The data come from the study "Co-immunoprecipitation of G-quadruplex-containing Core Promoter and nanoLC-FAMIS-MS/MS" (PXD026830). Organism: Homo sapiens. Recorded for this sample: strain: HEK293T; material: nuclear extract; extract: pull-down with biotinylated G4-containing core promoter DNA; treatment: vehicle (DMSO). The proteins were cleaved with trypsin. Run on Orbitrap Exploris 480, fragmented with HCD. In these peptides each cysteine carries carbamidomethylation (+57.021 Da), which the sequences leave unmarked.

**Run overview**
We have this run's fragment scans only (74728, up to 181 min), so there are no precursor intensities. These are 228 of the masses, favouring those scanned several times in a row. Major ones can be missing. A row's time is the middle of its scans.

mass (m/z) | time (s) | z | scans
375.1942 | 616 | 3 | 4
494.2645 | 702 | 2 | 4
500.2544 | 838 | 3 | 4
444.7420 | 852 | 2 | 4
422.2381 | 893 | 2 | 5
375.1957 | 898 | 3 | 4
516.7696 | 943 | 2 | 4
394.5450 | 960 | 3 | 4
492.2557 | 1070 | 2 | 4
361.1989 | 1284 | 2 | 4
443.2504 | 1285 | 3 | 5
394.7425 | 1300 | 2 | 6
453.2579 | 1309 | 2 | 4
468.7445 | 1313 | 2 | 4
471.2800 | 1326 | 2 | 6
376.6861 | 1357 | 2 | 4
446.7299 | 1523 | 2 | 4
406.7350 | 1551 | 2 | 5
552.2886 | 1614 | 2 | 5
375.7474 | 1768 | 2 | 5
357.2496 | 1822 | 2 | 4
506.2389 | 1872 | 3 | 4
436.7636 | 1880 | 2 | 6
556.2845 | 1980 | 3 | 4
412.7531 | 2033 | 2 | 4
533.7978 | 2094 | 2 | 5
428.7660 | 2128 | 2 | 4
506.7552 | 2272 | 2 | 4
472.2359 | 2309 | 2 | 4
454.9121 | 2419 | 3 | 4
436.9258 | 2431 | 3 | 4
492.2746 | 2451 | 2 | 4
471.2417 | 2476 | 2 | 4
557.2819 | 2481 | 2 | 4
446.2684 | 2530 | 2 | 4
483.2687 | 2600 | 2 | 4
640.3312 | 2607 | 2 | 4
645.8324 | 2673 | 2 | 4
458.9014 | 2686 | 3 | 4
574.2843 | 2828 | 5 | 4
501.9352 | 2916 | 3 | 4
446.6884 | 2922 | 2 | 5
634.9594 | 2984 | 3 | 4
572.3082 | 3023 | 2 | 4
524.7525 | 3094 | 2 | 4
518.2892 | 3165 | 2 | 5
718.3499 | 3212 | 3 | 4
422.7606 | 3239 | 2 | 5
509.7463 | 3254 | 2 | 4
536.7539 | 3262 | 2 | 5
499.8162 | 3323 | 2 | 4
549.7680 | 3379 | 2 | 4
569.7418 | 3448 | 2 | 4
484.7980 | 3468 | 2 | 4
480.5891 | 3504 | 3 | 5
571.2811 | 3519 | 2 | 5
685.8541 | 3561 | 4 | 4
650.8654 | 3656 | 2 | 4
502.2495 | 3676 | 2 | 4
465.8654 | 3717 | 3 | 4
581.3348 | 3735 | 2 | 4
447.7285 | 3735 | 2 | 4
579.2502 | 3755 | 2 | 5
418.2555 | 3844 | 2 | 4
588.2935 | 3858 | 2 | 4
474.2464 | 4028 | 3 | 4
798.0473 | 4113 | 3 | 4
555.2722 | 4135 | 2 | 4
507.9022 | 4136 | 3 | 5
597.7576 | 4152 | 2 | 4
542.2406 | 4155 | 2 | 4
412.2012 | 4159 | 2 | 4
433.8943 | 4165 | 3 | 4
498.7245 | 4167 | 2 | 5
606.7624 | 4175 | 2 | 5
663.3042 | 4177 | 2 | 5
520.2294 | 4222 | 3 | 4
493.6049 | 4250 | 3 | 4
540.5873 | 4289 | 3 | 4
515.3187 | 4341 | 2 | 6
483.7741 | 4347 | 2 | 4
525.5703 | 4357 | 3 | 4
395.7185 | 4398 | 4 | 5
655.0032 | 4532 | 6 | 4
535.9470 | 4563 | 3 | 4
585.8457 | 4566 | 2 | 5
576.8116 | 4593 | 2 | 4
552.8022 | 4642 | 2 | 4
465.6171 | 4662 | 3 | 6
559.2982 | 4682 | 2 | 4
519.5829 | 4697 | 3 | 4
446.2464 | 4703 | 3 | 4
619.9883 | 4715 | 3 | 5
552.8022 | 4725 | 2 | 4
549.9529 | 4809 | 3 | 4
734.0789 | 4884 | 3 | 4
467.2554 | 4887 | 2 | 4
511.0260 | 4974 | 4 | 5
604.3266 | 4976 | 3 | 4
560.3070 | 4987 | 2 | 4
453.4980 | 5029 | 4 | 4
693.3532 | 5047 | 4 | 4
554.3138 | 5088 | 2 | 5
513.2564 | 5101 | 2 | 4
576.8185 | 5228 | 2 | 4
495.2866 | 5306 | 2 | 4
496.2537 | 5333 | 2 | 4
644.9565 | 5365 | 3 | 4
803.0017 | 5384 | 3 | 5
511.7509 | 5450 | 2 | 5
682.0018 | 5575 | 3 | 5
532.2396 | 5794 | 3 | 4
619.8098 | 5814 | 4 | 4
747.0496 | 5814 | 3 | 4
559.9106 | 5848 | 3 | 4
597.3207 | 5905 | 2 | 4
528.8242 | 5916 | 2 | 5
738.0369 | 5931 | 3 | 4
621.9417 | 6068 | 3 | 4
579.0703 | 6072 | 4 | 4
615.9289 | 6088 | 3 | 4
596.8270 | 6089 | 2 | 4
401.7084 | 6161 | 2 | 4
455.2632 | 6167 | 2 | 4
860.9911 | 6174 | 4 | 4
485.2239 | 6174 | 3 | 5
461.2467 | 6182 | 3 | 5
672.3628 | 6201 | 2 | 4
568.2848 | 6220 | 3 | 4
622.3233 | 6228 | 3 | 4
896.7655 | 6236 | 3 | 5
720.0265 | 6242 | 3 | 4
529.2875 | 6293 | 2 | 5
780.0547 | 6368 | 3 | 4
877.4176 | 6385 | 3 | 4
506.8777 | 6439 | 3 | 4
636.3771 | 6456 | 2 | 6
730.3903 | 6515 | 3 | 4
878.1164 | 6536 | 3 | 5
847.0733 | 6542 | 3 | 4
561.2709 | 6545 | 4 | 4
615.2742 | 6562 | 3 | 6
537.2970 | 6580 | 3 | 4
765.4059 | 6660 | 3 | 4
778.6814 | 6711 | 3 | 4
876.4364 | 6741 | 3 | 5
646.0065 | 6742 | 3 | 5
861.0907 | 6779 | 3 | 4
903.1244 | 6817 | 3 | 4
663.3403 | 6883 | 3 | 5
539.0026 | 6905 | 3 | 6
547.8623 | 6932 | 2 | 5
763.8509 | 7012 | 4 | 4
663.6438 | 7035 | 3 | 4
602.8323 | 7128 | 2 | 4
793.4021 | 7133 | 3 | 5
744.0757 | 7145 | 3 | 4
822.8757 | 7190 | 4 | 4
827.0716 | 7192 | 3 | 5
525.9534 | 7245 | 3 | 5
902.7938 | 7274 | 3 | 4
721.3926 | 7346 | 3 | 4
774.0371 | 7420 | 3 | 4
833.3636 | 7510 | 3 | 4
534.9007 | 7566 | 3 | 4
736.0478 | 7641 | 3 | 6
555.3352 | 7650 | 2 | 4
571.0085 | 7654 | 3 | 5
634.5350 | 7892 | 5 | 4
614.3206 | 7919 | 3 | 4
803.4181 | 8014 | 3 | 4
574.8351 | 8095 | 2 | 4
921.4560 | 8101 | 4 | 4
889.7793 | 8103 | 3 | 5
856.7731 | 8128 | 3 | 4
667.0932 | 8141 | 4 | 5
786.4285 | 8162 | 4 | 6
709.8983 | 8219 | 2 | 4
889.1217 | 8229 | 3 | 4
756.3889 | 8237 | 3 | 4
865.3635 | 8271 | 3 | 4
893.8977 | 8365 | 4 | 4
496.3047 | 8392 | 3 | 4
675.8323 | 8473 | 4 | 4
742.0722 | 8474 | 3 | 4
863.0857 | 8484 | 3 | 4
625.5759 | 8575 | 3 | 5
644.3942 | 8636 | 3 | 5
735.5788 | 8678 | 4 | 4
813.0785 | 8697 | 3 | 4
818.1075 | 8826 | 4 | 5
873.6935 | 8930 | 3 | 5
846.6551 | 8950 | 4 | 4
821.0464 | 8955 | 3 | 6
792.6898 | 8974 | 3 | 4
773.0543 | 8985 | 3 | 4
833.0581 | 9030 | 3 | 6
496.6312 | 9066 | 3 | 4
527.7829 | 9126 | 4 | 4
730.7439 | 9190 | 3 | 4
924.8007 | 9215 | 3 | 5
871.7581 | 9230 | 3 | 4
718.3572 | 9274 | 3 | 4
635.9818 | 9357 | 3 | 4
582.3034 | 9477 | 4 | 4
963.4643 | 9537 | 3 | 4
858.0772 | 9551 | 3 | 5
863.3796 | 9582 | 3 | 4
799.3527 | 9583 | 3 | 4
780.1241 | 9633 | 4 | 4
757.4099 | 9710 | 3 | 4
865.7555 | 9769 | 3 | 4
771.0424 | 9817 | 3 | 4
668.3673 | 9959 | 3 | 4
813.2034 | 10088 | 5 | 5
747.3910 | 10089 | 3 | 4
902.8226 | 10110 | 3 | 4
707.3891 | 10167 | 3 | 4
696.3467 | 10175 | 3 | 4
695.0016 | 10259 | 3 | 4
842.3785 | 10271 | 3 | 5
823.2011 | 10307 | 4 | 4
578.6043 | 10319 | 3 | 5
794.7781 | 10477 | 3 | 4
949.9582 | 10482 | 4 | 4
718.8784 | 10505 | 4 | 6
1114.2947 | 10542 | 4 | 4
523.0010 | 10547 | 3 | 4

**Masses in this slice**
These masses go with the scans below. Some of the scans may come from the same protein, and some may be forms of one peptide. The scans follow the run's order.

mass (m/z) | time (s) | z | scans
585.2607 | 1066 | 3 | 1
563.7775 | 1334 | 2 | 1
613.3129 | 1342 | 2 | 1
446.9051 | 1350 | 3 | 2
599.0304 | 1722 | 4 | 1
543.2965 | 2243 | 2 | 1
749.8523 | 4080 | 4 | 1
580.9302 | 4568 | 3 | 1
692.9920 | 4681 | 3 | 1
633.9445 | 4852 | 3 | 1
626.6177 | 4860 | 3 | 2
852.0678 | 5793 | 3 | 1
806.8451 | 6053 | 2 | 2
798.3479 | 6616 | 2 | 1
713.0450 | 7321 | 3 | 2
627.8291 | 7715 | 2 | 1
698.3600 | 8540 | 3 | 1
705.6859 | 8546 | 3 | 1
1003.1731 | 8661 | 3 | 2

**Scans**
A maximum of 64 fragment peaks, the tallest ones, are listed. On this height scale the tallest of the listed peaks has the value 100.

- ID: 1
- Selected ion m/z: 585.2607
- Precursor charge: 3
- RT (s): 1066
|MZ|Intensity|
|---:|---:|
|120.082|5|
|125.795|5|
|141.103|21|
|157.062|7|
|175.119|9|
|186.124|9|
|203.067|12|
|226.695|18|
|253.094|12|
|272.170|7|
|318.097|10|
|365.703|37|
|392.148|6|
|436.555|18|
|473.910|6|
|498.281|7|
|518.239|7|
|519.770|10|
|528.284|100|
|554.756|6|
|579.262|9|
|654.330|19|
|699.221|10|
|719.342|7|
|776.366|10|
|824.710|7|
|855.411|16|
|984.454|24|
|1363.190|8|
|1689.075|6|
Proposed peptide: SDDEHDPLDNTSRPR
ID confidence: secure, 99%
Source protein: Unconventional myosin-XVIIIa (MYO18A, Q92614)
Peak labels:
  175.119 y1
  272.170 y2
  365.703 y6++
  528.284 y9++
  654.330 y11++
  776.366 y13++
  203.067 b2
  318.097 b3
  699.221 b6
  498.281 y4-NH3
  519.770 y9-NH3++
  579.262 parent-H2O+++
  253.094 int HD

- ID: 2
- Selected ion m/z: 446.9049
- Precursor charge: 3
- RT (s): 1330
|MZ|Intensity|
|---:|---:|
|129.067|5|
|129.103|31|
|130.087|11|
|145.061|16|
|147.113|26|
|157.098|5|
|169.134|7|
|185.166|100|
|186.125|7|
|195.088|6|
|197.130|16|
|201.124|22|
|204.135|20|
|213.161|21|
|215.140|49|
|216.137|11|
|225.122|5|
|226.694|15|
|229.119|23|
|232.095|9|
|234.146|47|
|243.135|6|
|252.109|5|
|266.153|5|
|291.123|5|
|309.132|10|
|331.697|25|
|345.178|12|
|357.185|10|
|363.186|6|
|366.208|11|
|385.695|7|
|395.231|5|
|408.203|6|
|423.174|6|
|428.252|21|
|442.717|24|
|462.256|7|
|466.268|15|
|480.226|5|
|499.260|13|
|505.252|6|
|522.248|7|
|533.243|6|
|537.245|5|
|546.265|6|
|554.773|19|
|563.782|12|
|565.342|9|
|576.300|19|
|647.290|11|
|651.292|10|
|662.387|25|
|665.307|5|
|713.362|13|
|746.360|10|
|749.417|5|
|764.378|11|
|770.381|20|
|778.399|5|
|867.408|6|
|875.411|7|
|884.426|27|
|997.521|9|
Proposed peptide: LVEINGHNVESK
ID confidence: secure, 99%
Source protein: Unconventional myosin-XVIIIa (MYO18A, Q92614)
Peak labels:
  147.113 y1
  234.146 y2
  363.186 y3
  462.256 y4
  576.300 y5
  713.362 y6
  357.185 y6++
  770.381 y7
  385.695 y7++
  884.426 y8
  442.717 y8++
  997.521 y9
  499.260 y9++
  563.782 y10++
  213.161 b2
  129.103 y1-H2O
  130.087 y1-NH3
  216.137 y2-H2O
  345.178 y3-H2O
  867.408 y8-NH3
  554.773 y10-H2O++
  185.166 a2
  195.088 int GH
  201.124 int VE-CO
  215.140 int EI-CO
  225.122 int EI-H2O
  229.119 int VE
  243.135 int EI
  252.109 int HN
  309.132 int NGH
  408.203 int GHNV
  423.174 int NGHN

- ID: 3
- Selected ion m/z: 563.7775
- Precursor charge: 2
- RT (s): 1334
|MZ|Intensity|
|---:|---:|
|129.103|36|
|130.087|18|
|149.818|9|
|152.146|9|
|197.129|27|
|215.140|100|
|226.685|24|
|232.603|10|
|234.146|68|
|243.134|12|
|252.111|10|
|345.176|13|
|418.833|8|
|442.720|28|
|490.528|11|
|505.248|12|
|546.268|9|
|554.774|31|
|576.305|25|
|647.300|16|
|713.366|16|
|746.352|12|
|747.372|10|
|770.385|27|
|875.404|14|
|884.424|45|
Against scan 2, the neutral mass is about 212.15 Da lighter. The peaks in common include that scan's y2, y5, y6, y7, y8 and y8++.
Proposed peptide: EINGHNVESK
ID confidence: secure, 99%
Source protein: Unconventional myosin-XVIIIa (MYO18A, Q92614)
Peak labels:
  234.146 y2
  576.305 y5
  713.366 y6
  770.385 y7
  884.424 y8
  442.720 y8++
  243.134 b2
  129.103 y1-H2O
  130.087 y1-NH3
  345.176 y3-H2O
  647.300 b6-H2O
  746.352 b7-H2O
  875.404 b8-H2O
  215.140 a2
  554.774 parent-H2O++
  252.111 int HN

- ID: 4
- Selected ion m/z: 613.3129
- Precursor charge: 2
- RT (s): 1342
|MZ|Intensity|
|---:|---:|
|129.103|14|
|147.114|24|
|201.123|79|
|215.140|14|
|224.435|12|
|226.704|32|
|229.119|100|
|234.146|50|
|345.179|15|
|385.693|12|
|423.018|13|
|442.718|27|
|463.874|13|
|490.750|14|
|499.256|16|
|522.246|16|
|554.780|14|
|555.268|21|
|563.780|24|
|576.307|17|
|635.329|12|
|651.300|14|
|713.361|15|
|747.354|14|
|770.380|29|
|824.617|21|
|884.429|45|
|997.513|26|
Compared with scan 3, this peptide measures about 99.07 Da heavier. The peaks in common include that scan's y2, y5, y6, y7, y8 and y8++.
Proposed peptide: VEINGHNVESK
ID confidence: secure, 99%
Source protein: Unconventional myosin-XVIIIa (MYO18A, Q92614)
Peak labels:
  147.114 y1
  234.146 y2
  576.307 y5
  713.361 y6
  770.380 y7
  385.693 y7++
  884.429 y8
  442.718 y8++
  997.513 y9
  499.256 y9++
  563.780 y10++
  229.119 b2
  129.103 y1-H2O
  345.179 y3-H2O
  490.750 y9-NH3++
  554.780 y10-H2O++
  555.268 y10-NH3++
  747.354 b7-NH3
  201.123 a2

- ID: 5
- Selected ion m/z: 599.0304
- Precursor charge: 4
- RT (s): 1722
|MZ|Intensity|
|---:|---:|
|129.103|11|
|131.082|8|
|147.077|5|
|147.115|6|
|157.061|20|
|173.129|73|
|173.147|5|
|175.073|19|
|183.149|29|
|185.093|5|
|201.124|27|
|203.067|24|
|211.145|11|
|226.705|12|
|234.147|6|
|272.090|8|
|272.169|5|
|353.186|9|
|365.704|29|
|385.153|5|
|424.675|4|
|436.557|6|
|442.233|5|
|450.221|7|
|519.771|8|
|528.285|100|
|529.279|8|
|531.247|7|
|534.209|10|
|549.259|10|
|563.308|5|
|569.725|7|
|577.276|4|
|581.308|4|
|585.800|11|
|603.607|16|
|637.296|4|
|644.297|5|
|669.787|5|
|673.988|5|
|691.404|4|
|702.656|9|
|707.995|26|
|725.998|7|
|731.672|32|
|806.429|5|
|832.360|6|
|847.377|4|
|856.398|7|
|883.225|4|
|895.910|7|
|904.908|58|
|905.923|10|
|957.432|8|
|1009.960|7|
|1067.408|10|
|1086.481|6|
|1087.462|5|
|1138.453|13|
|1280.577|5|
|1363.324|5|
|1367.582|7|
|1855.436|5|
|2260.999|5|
Against scan 1, this peptide measures about 639.33 Da heavier. The peaks in common include that scan's y2, y6++ and y9++. Shifted by that mass: scan 1's b3 to 957.432 (b9 here).
Proposed peptide: SLAPDRSDDEHDPLDNTSRPR
ID confidence: probable, 90%
Source protein: Unconventional myosin-XVIIIa (MYO18A, Q92614)
Peak labels:
  272.169 y2
  365.704 y6++
  528.285 y9++
  585.800 y10++
  436.557 y11+++
  637.296 y16+++
  531.247 y18++++
  731.672 y19+++
  201.124 b2
  957.432 b9
  1086.481 b10
  669.787 b12++
  832.360 b15++
  707.995 b19+++
  519.771 y9-NH3++
  577.276 y10-NH3++
  173.129 a2
  183.149 int PL-CO
  211.145 int PL
Probable second peptide in the scan: SDSSPLPSEKSDEDDDKLSESK [z=4] - y1 147.115, b2 203.067, y2 234.147, y4 450.221, y5 563.308, y6 691.404, y7 806.429, y12 1367.582

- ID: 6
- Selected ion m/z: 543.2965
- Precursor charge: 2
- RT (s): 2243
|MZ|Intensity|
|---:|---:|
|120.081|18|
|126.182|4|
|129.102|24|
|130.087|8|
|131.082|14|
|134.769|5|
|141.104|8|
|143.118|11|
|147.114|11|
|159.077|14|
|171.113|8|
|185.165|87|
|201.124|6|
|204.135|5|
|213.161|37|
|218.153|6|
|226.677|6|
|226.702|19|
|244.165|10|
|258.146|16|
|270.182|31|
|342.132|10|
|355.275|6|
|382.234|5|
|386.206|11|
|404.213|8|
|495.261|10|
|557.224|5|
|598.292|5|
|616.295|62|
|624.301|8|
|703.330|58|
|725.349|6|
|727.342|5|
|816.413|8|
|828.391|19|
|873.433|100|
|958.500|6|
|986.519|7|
Proposed peptide: VLGISPDEQK
ID confidence: secure, 99%
Source protein: Unconventional myosin-XVIIIa (MYO18A, Q92614)
Peak labels:
  147.114 y1
  404.213 y3
  616.295 y5
  703.330 y6
  816.413 y7
  873.433 y8
  986.519 y9
  213.161 b2
  270.182 b3
  129.102 y1-H2O
  130.087 y1-NH3
  258.146 y2-NH3
  386.206 y3-H2O
  598.292 y5-H2O
  185.165 a2
  143.118 int LG-CO
  171.113 int LG
  201.124 int IS
  342.132 int PDE

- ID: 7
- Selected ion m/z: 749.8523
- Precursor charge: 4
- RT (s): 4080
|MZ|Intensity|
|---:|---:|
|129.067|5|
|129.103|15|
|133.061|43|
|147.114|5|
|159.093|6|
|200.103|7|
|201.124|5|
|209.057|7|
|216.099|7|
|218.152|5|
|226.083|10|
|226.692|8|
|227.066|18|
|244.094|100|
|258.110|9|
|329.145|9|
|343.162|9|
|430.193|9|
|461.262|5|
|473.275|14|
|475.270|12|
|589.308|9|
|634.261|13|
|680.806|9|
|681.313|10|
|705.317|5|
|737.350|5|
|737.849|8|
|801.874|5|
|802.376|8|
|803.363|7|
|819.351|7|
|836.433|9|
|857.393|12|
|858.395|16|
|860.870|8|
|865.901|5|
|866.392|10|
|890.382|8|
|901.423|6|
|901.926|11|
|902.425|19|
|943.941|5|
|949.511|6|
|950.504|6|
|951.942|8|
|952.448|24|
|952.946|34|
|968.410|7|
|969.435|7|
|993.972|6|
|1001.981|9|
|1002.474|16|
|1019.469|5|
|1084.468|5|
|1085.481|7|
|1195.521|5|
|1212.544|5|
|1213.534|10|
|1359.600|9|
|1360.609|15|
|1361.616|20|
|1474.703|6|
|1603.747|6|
Proposed peptide: VKLDHDGAILDVDEDDVEKANAPSCDR
ID confidence: probable, 90%
Source protein: Unconventional myosin-XVIIIa (MYO18A, Q92614)
Peak labels:
  634.261 y5
  819.351 y7
  890.382 y8
  1361.616 y12
  681.313 y12++
  860.870 y15++
  836.433 b8
  949.511 b9
  589.308 b11++

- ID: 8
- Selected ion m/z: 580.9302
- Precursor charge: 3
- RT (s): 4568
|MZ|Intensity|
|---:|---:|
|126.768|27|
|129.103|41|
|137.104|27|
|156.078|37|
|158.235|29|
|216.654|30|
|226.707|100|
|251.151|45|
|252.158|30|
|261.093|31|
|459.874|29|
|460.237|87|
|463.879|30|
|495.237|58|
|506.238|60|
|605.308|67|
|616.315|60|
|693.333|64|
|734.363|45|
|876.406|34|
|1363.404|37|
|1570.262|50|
Proposed peptide: KQMEVMEMEVMEAR
ID confidence: probable, 90%
Source protein: Unconventional myosin-XVIIIa (MYO18A, Q92614)
Peak labels:
  506.238 y4
  605.308 y5
  734.363 y6
  616.315 b5
  876.406 b7

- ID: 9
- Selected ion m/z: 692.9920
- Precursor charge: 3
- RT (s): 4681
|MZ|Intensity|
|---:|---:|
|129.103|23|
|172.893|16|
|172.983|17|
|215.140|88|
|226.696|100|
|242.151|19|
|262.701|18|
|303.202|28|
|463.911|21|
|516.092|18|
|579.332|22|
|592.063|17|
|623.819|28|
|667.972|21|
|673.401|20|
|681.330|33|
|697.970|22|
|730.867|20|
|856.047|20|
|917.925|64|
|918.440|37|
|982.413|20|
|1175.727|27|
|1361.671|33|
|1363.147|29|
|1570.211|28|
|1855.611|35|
Proposed peptide: LEGDSDVDSELEDRVDGVK
ID confidence: probable, 90%
Source protein: Unconventional myosin-XVIIIa (MYO18A, Q92614)
Peak labels:
  303.202 y3
  673.401 y6
  623.819 y11++
  1361.671 y12
  681.330 y12++
  730.867 y13++
  917.925 y17++
  129.103 y1-H2O
  215.140 a2

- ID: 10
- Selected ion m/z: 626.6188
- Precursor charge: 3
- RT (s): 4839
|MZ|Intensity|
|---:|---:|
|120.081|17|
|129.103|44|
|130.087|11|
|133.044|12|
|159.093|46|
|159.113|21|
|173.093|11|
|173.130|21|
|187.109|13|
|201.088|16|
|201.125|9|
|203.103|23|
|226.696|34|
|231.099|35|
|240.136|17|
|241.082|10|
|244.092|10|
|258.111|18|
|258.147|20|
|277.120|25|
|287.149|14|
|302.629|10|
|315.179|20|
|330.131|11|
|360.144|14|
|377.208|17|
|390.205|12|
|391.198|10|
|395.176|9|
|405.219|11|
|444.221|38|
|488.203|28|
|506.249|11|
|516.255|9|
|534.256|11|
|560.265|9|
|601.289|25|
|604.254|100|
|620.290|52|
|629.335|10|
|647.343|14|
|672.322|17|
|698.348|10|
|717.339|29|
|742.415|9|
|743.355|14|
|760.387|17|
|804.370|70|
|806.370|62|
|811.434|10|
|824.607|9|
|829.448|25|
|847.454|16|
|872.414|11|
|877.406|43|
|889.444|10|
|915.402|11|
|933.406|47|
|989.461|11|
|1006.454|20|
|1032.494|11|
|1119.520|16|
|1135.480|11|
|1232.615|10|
Proposed peptide: TEEQIAAEEAWNETEK
ID confidence: secure, 99%
Source protein: Unconventional myosin-XVIIIa (MYO18A, Q92614)
Peak labels:
  377.208 y3
  506.249 y4
  620.290 y5
  806.370 y6
  877.406 y7
  1006.454 y8
  1135.480 y9
  231.099 b2
  360.144 b3
  488.203 b4
  601.289 b5
  672.322 b6
  743.355 b7
  872.414 b8
  129.103 y1-H2O
  130.087 y1-NH3
  258.147 y2-H2O
  395.176 y6-NH3++
  203.103 a2
  330.131 int AEE
  159.093 imm(W)

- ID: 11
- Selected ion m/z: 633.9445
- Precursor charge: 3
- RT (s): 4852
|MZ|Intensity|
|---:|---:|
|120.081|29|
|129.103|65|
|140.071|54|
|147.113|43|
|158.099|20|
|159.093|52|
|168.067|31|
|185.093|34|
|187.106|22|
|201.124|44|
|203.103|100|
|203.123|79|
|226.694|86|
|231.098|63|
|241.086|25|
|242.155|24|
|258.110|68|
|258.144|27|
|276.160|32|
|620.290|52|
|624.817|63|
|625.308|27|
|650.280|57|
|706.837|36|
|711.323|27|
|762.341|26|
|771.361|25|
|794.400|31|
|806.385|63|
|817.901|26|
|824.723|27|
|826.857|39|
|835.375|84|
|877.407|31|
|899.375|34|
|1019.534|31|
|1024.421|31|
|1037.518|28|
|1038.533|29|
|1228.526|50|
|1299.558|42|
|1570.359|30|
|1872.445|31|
Proposed peptide: TEEQIAAEEAWNETEK, carrying a sodium ion in place of a proton (+21.982 Da) at an undetermined site
ID confidence: uncertain, 40%
Source protein: Unconventional myosin-XVIIIa (MYO18A, Q92614), if the peptide is right
Peak labels:
  147.113 y1
  276.160 y2
  620.290 y5
  806.385 y6
  877.407 y7
  1228.526 y10
  1299.558 y11
  650.280 y11++
  706.837 y12++
  835.375 y14++
  231.098 b2
  129.103 y1-H2O
  258.144 y2-H2O
  762.341 y13-NH3++
  826.857 y14-NH3++
  203.103 a2
  159.093 imm(W)

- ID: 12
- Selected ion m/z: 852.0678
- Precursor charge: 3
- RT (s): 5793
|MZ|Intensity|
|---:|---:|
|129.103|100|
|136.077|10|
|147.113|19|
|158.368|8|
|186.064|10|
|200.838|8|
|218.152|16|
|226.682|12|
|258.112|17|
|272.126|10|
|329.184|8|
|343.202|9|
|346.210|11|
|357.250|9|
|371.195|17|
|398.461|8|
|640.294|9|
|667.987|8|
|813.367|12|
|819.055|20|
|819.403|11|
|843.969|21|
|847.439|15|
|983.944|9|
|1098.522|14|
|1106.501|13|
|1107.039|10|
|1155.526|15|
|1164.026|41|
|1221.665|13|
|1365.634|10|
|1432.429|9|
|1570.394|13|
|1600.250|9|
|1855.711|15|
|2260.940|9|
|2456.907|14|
Proposed peptide: VKDQEEELDEQAGTIQMLEQAK + a sodium ion in place of a proton (+21.982 Da) (site open)
ID confidence: uncertain, 40%
Source protein: Unconventional myosin-XVIIIa (MYO18A, Q92614), if the peptide is right
Peak labels:
  147.113 y1
  218.152 y2
  346.210 y3
  847.439 y7
  1106.501 y19++
  1164.026 y20++
  819.055 y21+++
  343.202 b3
  983.944 b17++
  129.103 y1-H2O
  329.184 y3-NH3
  1155.526 y20-NH3++
  371.195 int LEQ

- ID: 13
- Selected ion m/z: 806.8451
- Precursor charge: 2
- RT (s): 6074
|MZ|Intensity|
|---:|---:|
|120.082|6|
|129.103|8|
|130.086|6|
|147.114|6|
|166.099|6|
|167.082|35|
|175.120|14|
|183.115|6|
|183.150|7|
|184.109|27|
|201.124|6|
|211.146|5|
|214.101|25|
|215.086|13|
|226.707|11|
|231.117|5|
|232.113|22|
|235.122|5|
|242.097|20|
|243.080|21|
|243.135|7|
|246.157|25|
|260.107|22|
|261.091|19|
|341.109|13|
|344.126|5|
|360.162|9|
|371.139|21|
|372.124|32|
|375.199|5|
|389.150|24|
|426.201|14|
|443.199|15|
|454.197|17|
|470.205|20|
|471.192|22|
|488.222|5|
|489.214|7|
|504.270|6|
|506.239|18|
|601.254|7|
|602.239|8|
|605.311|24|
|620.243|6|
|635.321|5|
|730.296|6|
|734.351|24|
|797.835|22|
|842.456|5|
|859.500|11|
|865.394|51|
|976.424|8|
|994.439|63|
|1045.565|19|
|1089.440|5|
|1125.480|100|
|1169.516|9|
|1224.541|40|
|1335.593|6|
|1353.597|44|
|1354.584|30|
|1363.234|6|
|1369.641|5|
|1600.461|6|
Relative to scan 8, this peptide measures about 128.09 Da lighter. The peaks in common include scan 8's y4, y5 and y6. Moved by the same mass: scan 8's b5 to 488.222 (b4 here).
Proposed peptide: QMEVMEMEVMEAR
ID confidence: secure, 99%
Source protein: Unconventional myosin-XVIIIa (MYO18A, Q92614)
Peak labels:
  175.120 y1
  246.157 y2
  375.199 y3
  506.239 y4
  605.311 y5
  734.351 y6
  865.394 y7
  994.439 y8
  1125.480 y9
  1224.541 y10
  1353.597 y11
  260.107 b2
  389.150 b3
  488.222 b4
  489.214 y4-NH3
  976.424 y8-H2O
  1335.593 y11-H2O
  242.097 b2-H2O
  243.080 b2-NH3
  371.139 b3-H2O
  372.124 b3-NH3
  470.205 b4-H2O
  471.192 b4-NH3
  601.254 b5-H2O
  602.239 b5-NH3
  730.296 b6-H2O
  1089.440 b9-H2O
  232.113 a2
  797.835 parent-H2O++
  231.117 int VM
  261.091 int ME
  360.162 int MEV

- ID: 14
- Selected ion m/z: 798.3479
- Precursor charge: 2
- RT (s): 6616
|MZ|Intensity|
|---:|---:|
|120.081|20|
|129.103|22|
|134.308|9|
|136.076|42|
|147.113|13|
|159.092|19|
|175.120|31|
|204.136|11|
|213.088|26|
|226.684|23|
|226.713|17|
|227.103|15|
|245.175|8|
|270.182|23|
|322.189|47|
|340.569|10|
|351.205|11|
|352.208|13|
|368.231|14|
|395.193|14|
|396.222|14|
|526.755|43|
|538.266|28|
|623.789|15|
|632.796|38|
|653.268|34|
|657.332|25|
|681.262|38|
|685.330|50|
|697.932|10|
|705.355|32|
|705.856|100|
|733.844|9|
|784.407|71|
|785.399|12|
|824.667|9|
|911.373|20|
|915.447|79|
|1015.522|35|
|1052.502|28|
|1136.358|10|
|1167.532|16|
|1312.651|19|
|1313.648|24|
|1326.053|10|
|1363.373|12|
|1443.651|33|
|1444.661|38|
Proposed peptide: (-17.03)-QGYPDHMVFSEFR
ID confidence: secure, 99%
Source protein: Unconventional myosin-XVIIIa (MYO18A, Q92614)
Peak labels:
  175.120 y1
  322.189 y2
  538.266 y4
  685.330 y5
  784.407 y6
  915.447 y7
  1052.502 y8
  526.755 y8++
  1167.532 y9
  632.796 y10++
  681.262 b6
  911.373 b8
  623.789 y10-H2O++
  653.268 a6
  213.088 int PD
  120.081 imm(F)
  136.076 imm(Y)

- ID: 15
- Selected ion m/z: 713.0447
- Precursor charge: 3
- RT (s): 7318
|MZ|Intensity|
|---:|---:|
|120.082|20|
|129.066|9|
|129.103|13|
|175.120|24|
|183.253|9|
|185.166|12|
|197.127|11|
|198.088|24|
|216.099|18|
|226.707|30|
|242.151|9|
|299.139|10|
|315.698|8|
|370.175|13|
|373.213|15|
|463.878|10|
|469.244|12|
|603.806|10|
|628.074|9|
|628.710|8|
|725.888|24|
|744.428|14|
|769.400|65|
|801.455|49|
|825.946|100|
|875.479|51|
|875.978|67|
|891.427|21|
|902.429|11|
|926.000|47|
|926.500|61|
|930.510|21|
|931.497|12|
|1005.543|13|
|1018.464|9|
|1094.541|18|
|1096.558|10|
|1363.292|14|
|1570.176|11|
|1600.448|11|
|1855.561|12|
Proposed peptide: no peptide assigned

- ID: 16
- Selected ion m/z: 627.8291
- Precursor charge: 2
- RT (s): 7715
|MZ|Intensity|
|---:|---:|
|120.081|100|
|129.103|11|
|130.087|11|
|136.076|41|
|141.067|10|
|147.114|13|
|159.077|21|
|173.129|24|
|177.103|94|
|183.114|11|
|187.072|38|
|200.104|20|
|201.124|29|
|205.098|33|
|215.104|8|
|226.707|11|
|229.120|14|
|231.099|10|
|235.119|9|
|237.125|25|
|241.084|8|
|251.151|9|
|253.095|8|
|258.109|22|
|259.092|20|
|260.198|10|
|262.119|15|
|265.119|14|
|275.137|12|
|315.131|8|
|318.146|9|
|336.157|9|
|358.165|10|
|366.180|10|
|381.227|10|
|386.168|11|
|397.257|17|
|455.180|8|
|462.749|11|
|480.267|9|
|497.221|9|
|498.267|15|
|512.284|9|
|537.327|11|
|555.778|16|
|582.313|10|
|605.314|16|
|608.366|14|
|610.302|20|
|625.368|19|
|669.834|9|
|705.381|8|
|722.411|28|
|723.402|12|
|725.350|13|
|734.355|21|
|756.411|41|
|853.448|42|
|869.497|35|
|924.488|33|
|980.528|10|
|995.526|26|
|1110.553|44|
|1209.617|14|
Proposed peptide: ADAQLMLDHLK
ID confidence: secure, 99%
Source protein: Unconventional myosin-XVIIIa (MYO18A, Q92614)
Peak labels:
  147.114 y1
  260.198 y2
  397.257 y3
  512.284 y4
  625.368 y5
  756.411 y6
  869.497 y7
  187.072 b2
  258.109 b3
  386.168 b4
  129.103 y1-H2O
  130.087 y1-NH3
  980.528 y8-NH3
  159.077 a2
  315.131 int DAQ
  366.180 int LDH
  497.221 int MLDH

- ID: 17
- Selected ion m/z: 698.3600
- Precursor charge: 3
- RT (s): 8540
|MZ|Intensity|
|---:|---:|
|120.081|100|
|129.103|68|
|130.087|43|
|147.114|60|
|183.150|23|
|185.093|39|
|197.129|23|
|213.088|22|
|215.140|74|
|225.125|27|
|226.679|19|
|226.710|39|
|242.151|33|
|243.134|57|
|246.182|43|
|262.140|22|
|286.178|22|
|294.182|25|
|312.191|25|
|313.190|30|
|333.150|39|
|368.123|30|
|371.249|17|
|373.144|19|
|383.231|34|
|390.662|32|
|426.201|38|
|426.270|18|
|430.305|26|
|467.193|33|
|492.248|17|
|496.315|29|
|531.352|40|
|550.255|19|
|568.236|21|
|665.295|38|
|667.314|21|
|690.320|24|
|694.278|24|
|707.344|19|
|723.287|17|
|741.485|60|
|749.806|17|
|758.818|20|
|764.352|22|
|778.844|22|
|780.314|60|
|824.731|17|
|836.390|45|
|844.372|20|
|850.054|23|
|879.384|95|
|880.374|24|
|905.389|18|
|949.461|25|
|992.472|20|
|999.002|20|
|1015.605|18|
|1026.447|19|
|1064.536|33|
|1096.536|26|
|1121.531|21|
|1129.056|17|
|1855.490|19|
Proposed peptide: LQALQSQVEFLEQSMVDK
ID confidence: secure, 99%
Source protein: Unconventional myosin-XVIIIa (MYO18A, Q92614)
Peak labels:
  147.114 y1
  262.140 y2
  492.248 y4
  707.344 y6
  836.390 y7
  949.461 y8
  1096.536 y9
  242.151 b2
  313.190 b3
  426.270 b4
  129.103 y1-H2O
  130.087 y1-NH3
  690.320 y6-NH3
  225.125 b2-NH3
  120.081 imm(F)

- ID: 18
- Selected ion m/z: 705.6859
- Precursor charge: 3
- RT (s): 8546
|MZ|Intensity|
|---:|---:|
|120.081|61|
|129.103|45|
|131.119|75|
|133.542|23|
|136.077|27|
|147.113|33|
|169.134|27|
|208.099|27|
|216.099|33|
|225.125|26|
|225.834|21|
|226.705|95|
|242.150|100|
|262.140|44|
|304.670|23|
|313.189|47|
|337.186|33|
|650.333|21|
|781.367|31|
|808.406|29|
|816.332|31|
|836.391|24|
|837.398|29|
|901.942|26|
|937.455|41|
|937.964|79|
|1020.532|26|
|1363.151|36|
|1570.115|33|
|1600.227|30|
Proposed peptide: LQALQSQVEFLEQSMVDK and a sodium ion in place of a proton (+21.982 Da), position not fixed by the fragments
ID confidence: uncertain, 40%
Source protein: Unconventional myosin-XVIIIa (MYO18A, Q92614), if the peptide is right
Peak labels:
  147.113 y1
  262.140 y2
  836.391 y7
  781.367 y13++
  901.942 y15++
  937.455 y16++
  242.150 b2
  313.189 b3
  129.103 y1-H2O
  225.125 b2-NH3
  120.081 imm(F)
  937.964 y16++ iso1

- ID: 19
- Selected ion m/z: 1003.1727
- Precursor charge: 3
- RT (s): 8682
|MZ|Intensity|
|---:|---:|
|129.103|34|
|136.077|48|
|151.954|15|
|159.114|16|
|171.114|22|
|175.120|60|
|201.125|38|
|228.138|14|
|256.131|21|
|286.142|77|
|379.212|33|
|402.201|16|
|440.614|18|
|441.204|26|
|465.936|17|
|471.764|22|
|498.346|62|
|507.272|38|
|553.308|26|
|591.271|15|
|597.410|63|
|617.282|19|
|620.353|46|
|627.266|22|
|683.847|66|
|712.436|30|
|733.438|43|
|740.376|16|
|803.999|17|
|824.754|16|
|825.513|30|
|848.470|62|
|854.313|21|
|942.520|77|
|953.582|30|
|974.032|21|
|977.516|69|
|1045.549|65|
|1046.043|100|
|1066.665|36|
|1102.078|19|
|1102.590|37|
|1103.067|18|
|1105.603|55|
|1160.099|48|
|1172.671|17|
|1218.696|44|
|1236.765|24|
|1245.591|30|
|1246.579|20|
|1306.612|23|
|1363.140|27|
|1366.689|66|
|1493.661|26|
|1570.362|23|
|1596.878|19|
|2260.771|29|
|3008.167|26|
Proposed peptide: VSSSSELDLPSGDHCEAGLLQLDVPLLR
ID confidence: probable, 90%
Source protein: Unconventional myosin-XVIIIa (MYO18A, Q92614)
Peak labels:
  175.120 y1
  498.346 y4
  597.410 y5
  712.436 y6
  825.513 y7
  953.582 y8
  1066.665 y9
  1236.765 y11
  1596.878 y14
  1045.549 y19++
  1102.078 y20++
  256.131 b3-H2O
  1246.579 b24-H2O++
  159.114 a2
  1046.043 y19++ iso1

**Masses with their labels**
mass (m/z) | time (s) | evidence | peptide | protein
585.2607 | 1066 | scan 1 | SDDEHDPLDNTSRPR | MYO18A
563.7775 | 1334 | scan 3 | EINGHNVESK | MYO18A
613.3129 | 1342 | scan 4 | VEINGHNVESK | MYO18A
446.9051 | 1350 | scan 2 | LVEINGHNVESK | MYO18A
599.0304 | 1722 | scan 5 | SLAPDRSDDEHDPLDNTSRPR | MYO18A
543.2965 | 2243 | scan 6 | VLGISPDEQK | MYO18A
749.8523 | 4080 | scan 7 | VKLDHDGAILDVDEDDVEKANAPSCDR | MYO18A
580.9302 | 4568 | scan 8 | KQMEVMEMEVMEAR | MYO18A
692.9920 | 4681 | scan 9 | LEGDSDVDSELEDRVDGVK | MYO18A
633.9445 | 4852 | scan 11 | TEEQIAAEEAWNETEK with a sodium ion in place of a proton (+21.982 Da); the site is not settled (only a guess) | MYO18A, if the peptide is right
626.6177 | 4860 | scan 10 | TEEQIAAEEAWNETEK | MYO18A
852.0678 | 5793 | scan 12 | VKDQEEELDEQAGTIQMLEQAK with a sodium ion in place of a proton (+21.982 Da) (unlocalised) (only a guess) | MYO18A, if the peptide is right
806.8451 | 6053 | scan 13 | QMEVMEMEVMEAR | MYO18A
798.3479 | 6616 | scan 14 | (-17.03)-QGYPDHMVFSEFR | MYO18A
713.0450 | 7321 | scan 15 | not assigned | -
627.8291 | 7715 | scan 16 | ADAQLMLDHLK | MYO18A
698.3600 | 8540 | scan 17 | LQALQSQVEFLEQSMVDK | MYO18A
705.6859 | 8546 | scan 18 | LQALQSQVEFLEQSMVDK with a sodium ion in place of a proton (+21.982 Da) (unlocalised) (only a guess) | MYO18A, if the peptide is right
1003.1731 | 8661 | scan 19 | VSSSSELDLPSGDHCEAGLLQLDVPLLR | MYO18A

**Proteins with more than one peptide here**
- Scans 1, 2, 3, 4, 5, 6, 7, 8, 9, 10, 13, 14, 16, 17 and 19: 15 peptides of Unconventional myosin-XVIIIa (MYO18A, Q92614). These scans cover residues 276-287, 336-351, 380-406, 651-660, 1066-1093, 1110-1122, 1338-1351, 1666-1676, 1797-1814, 1966-1984 and 2014-2034 of its 2054 residues. Scans 11, 12 and 18 may belong here too.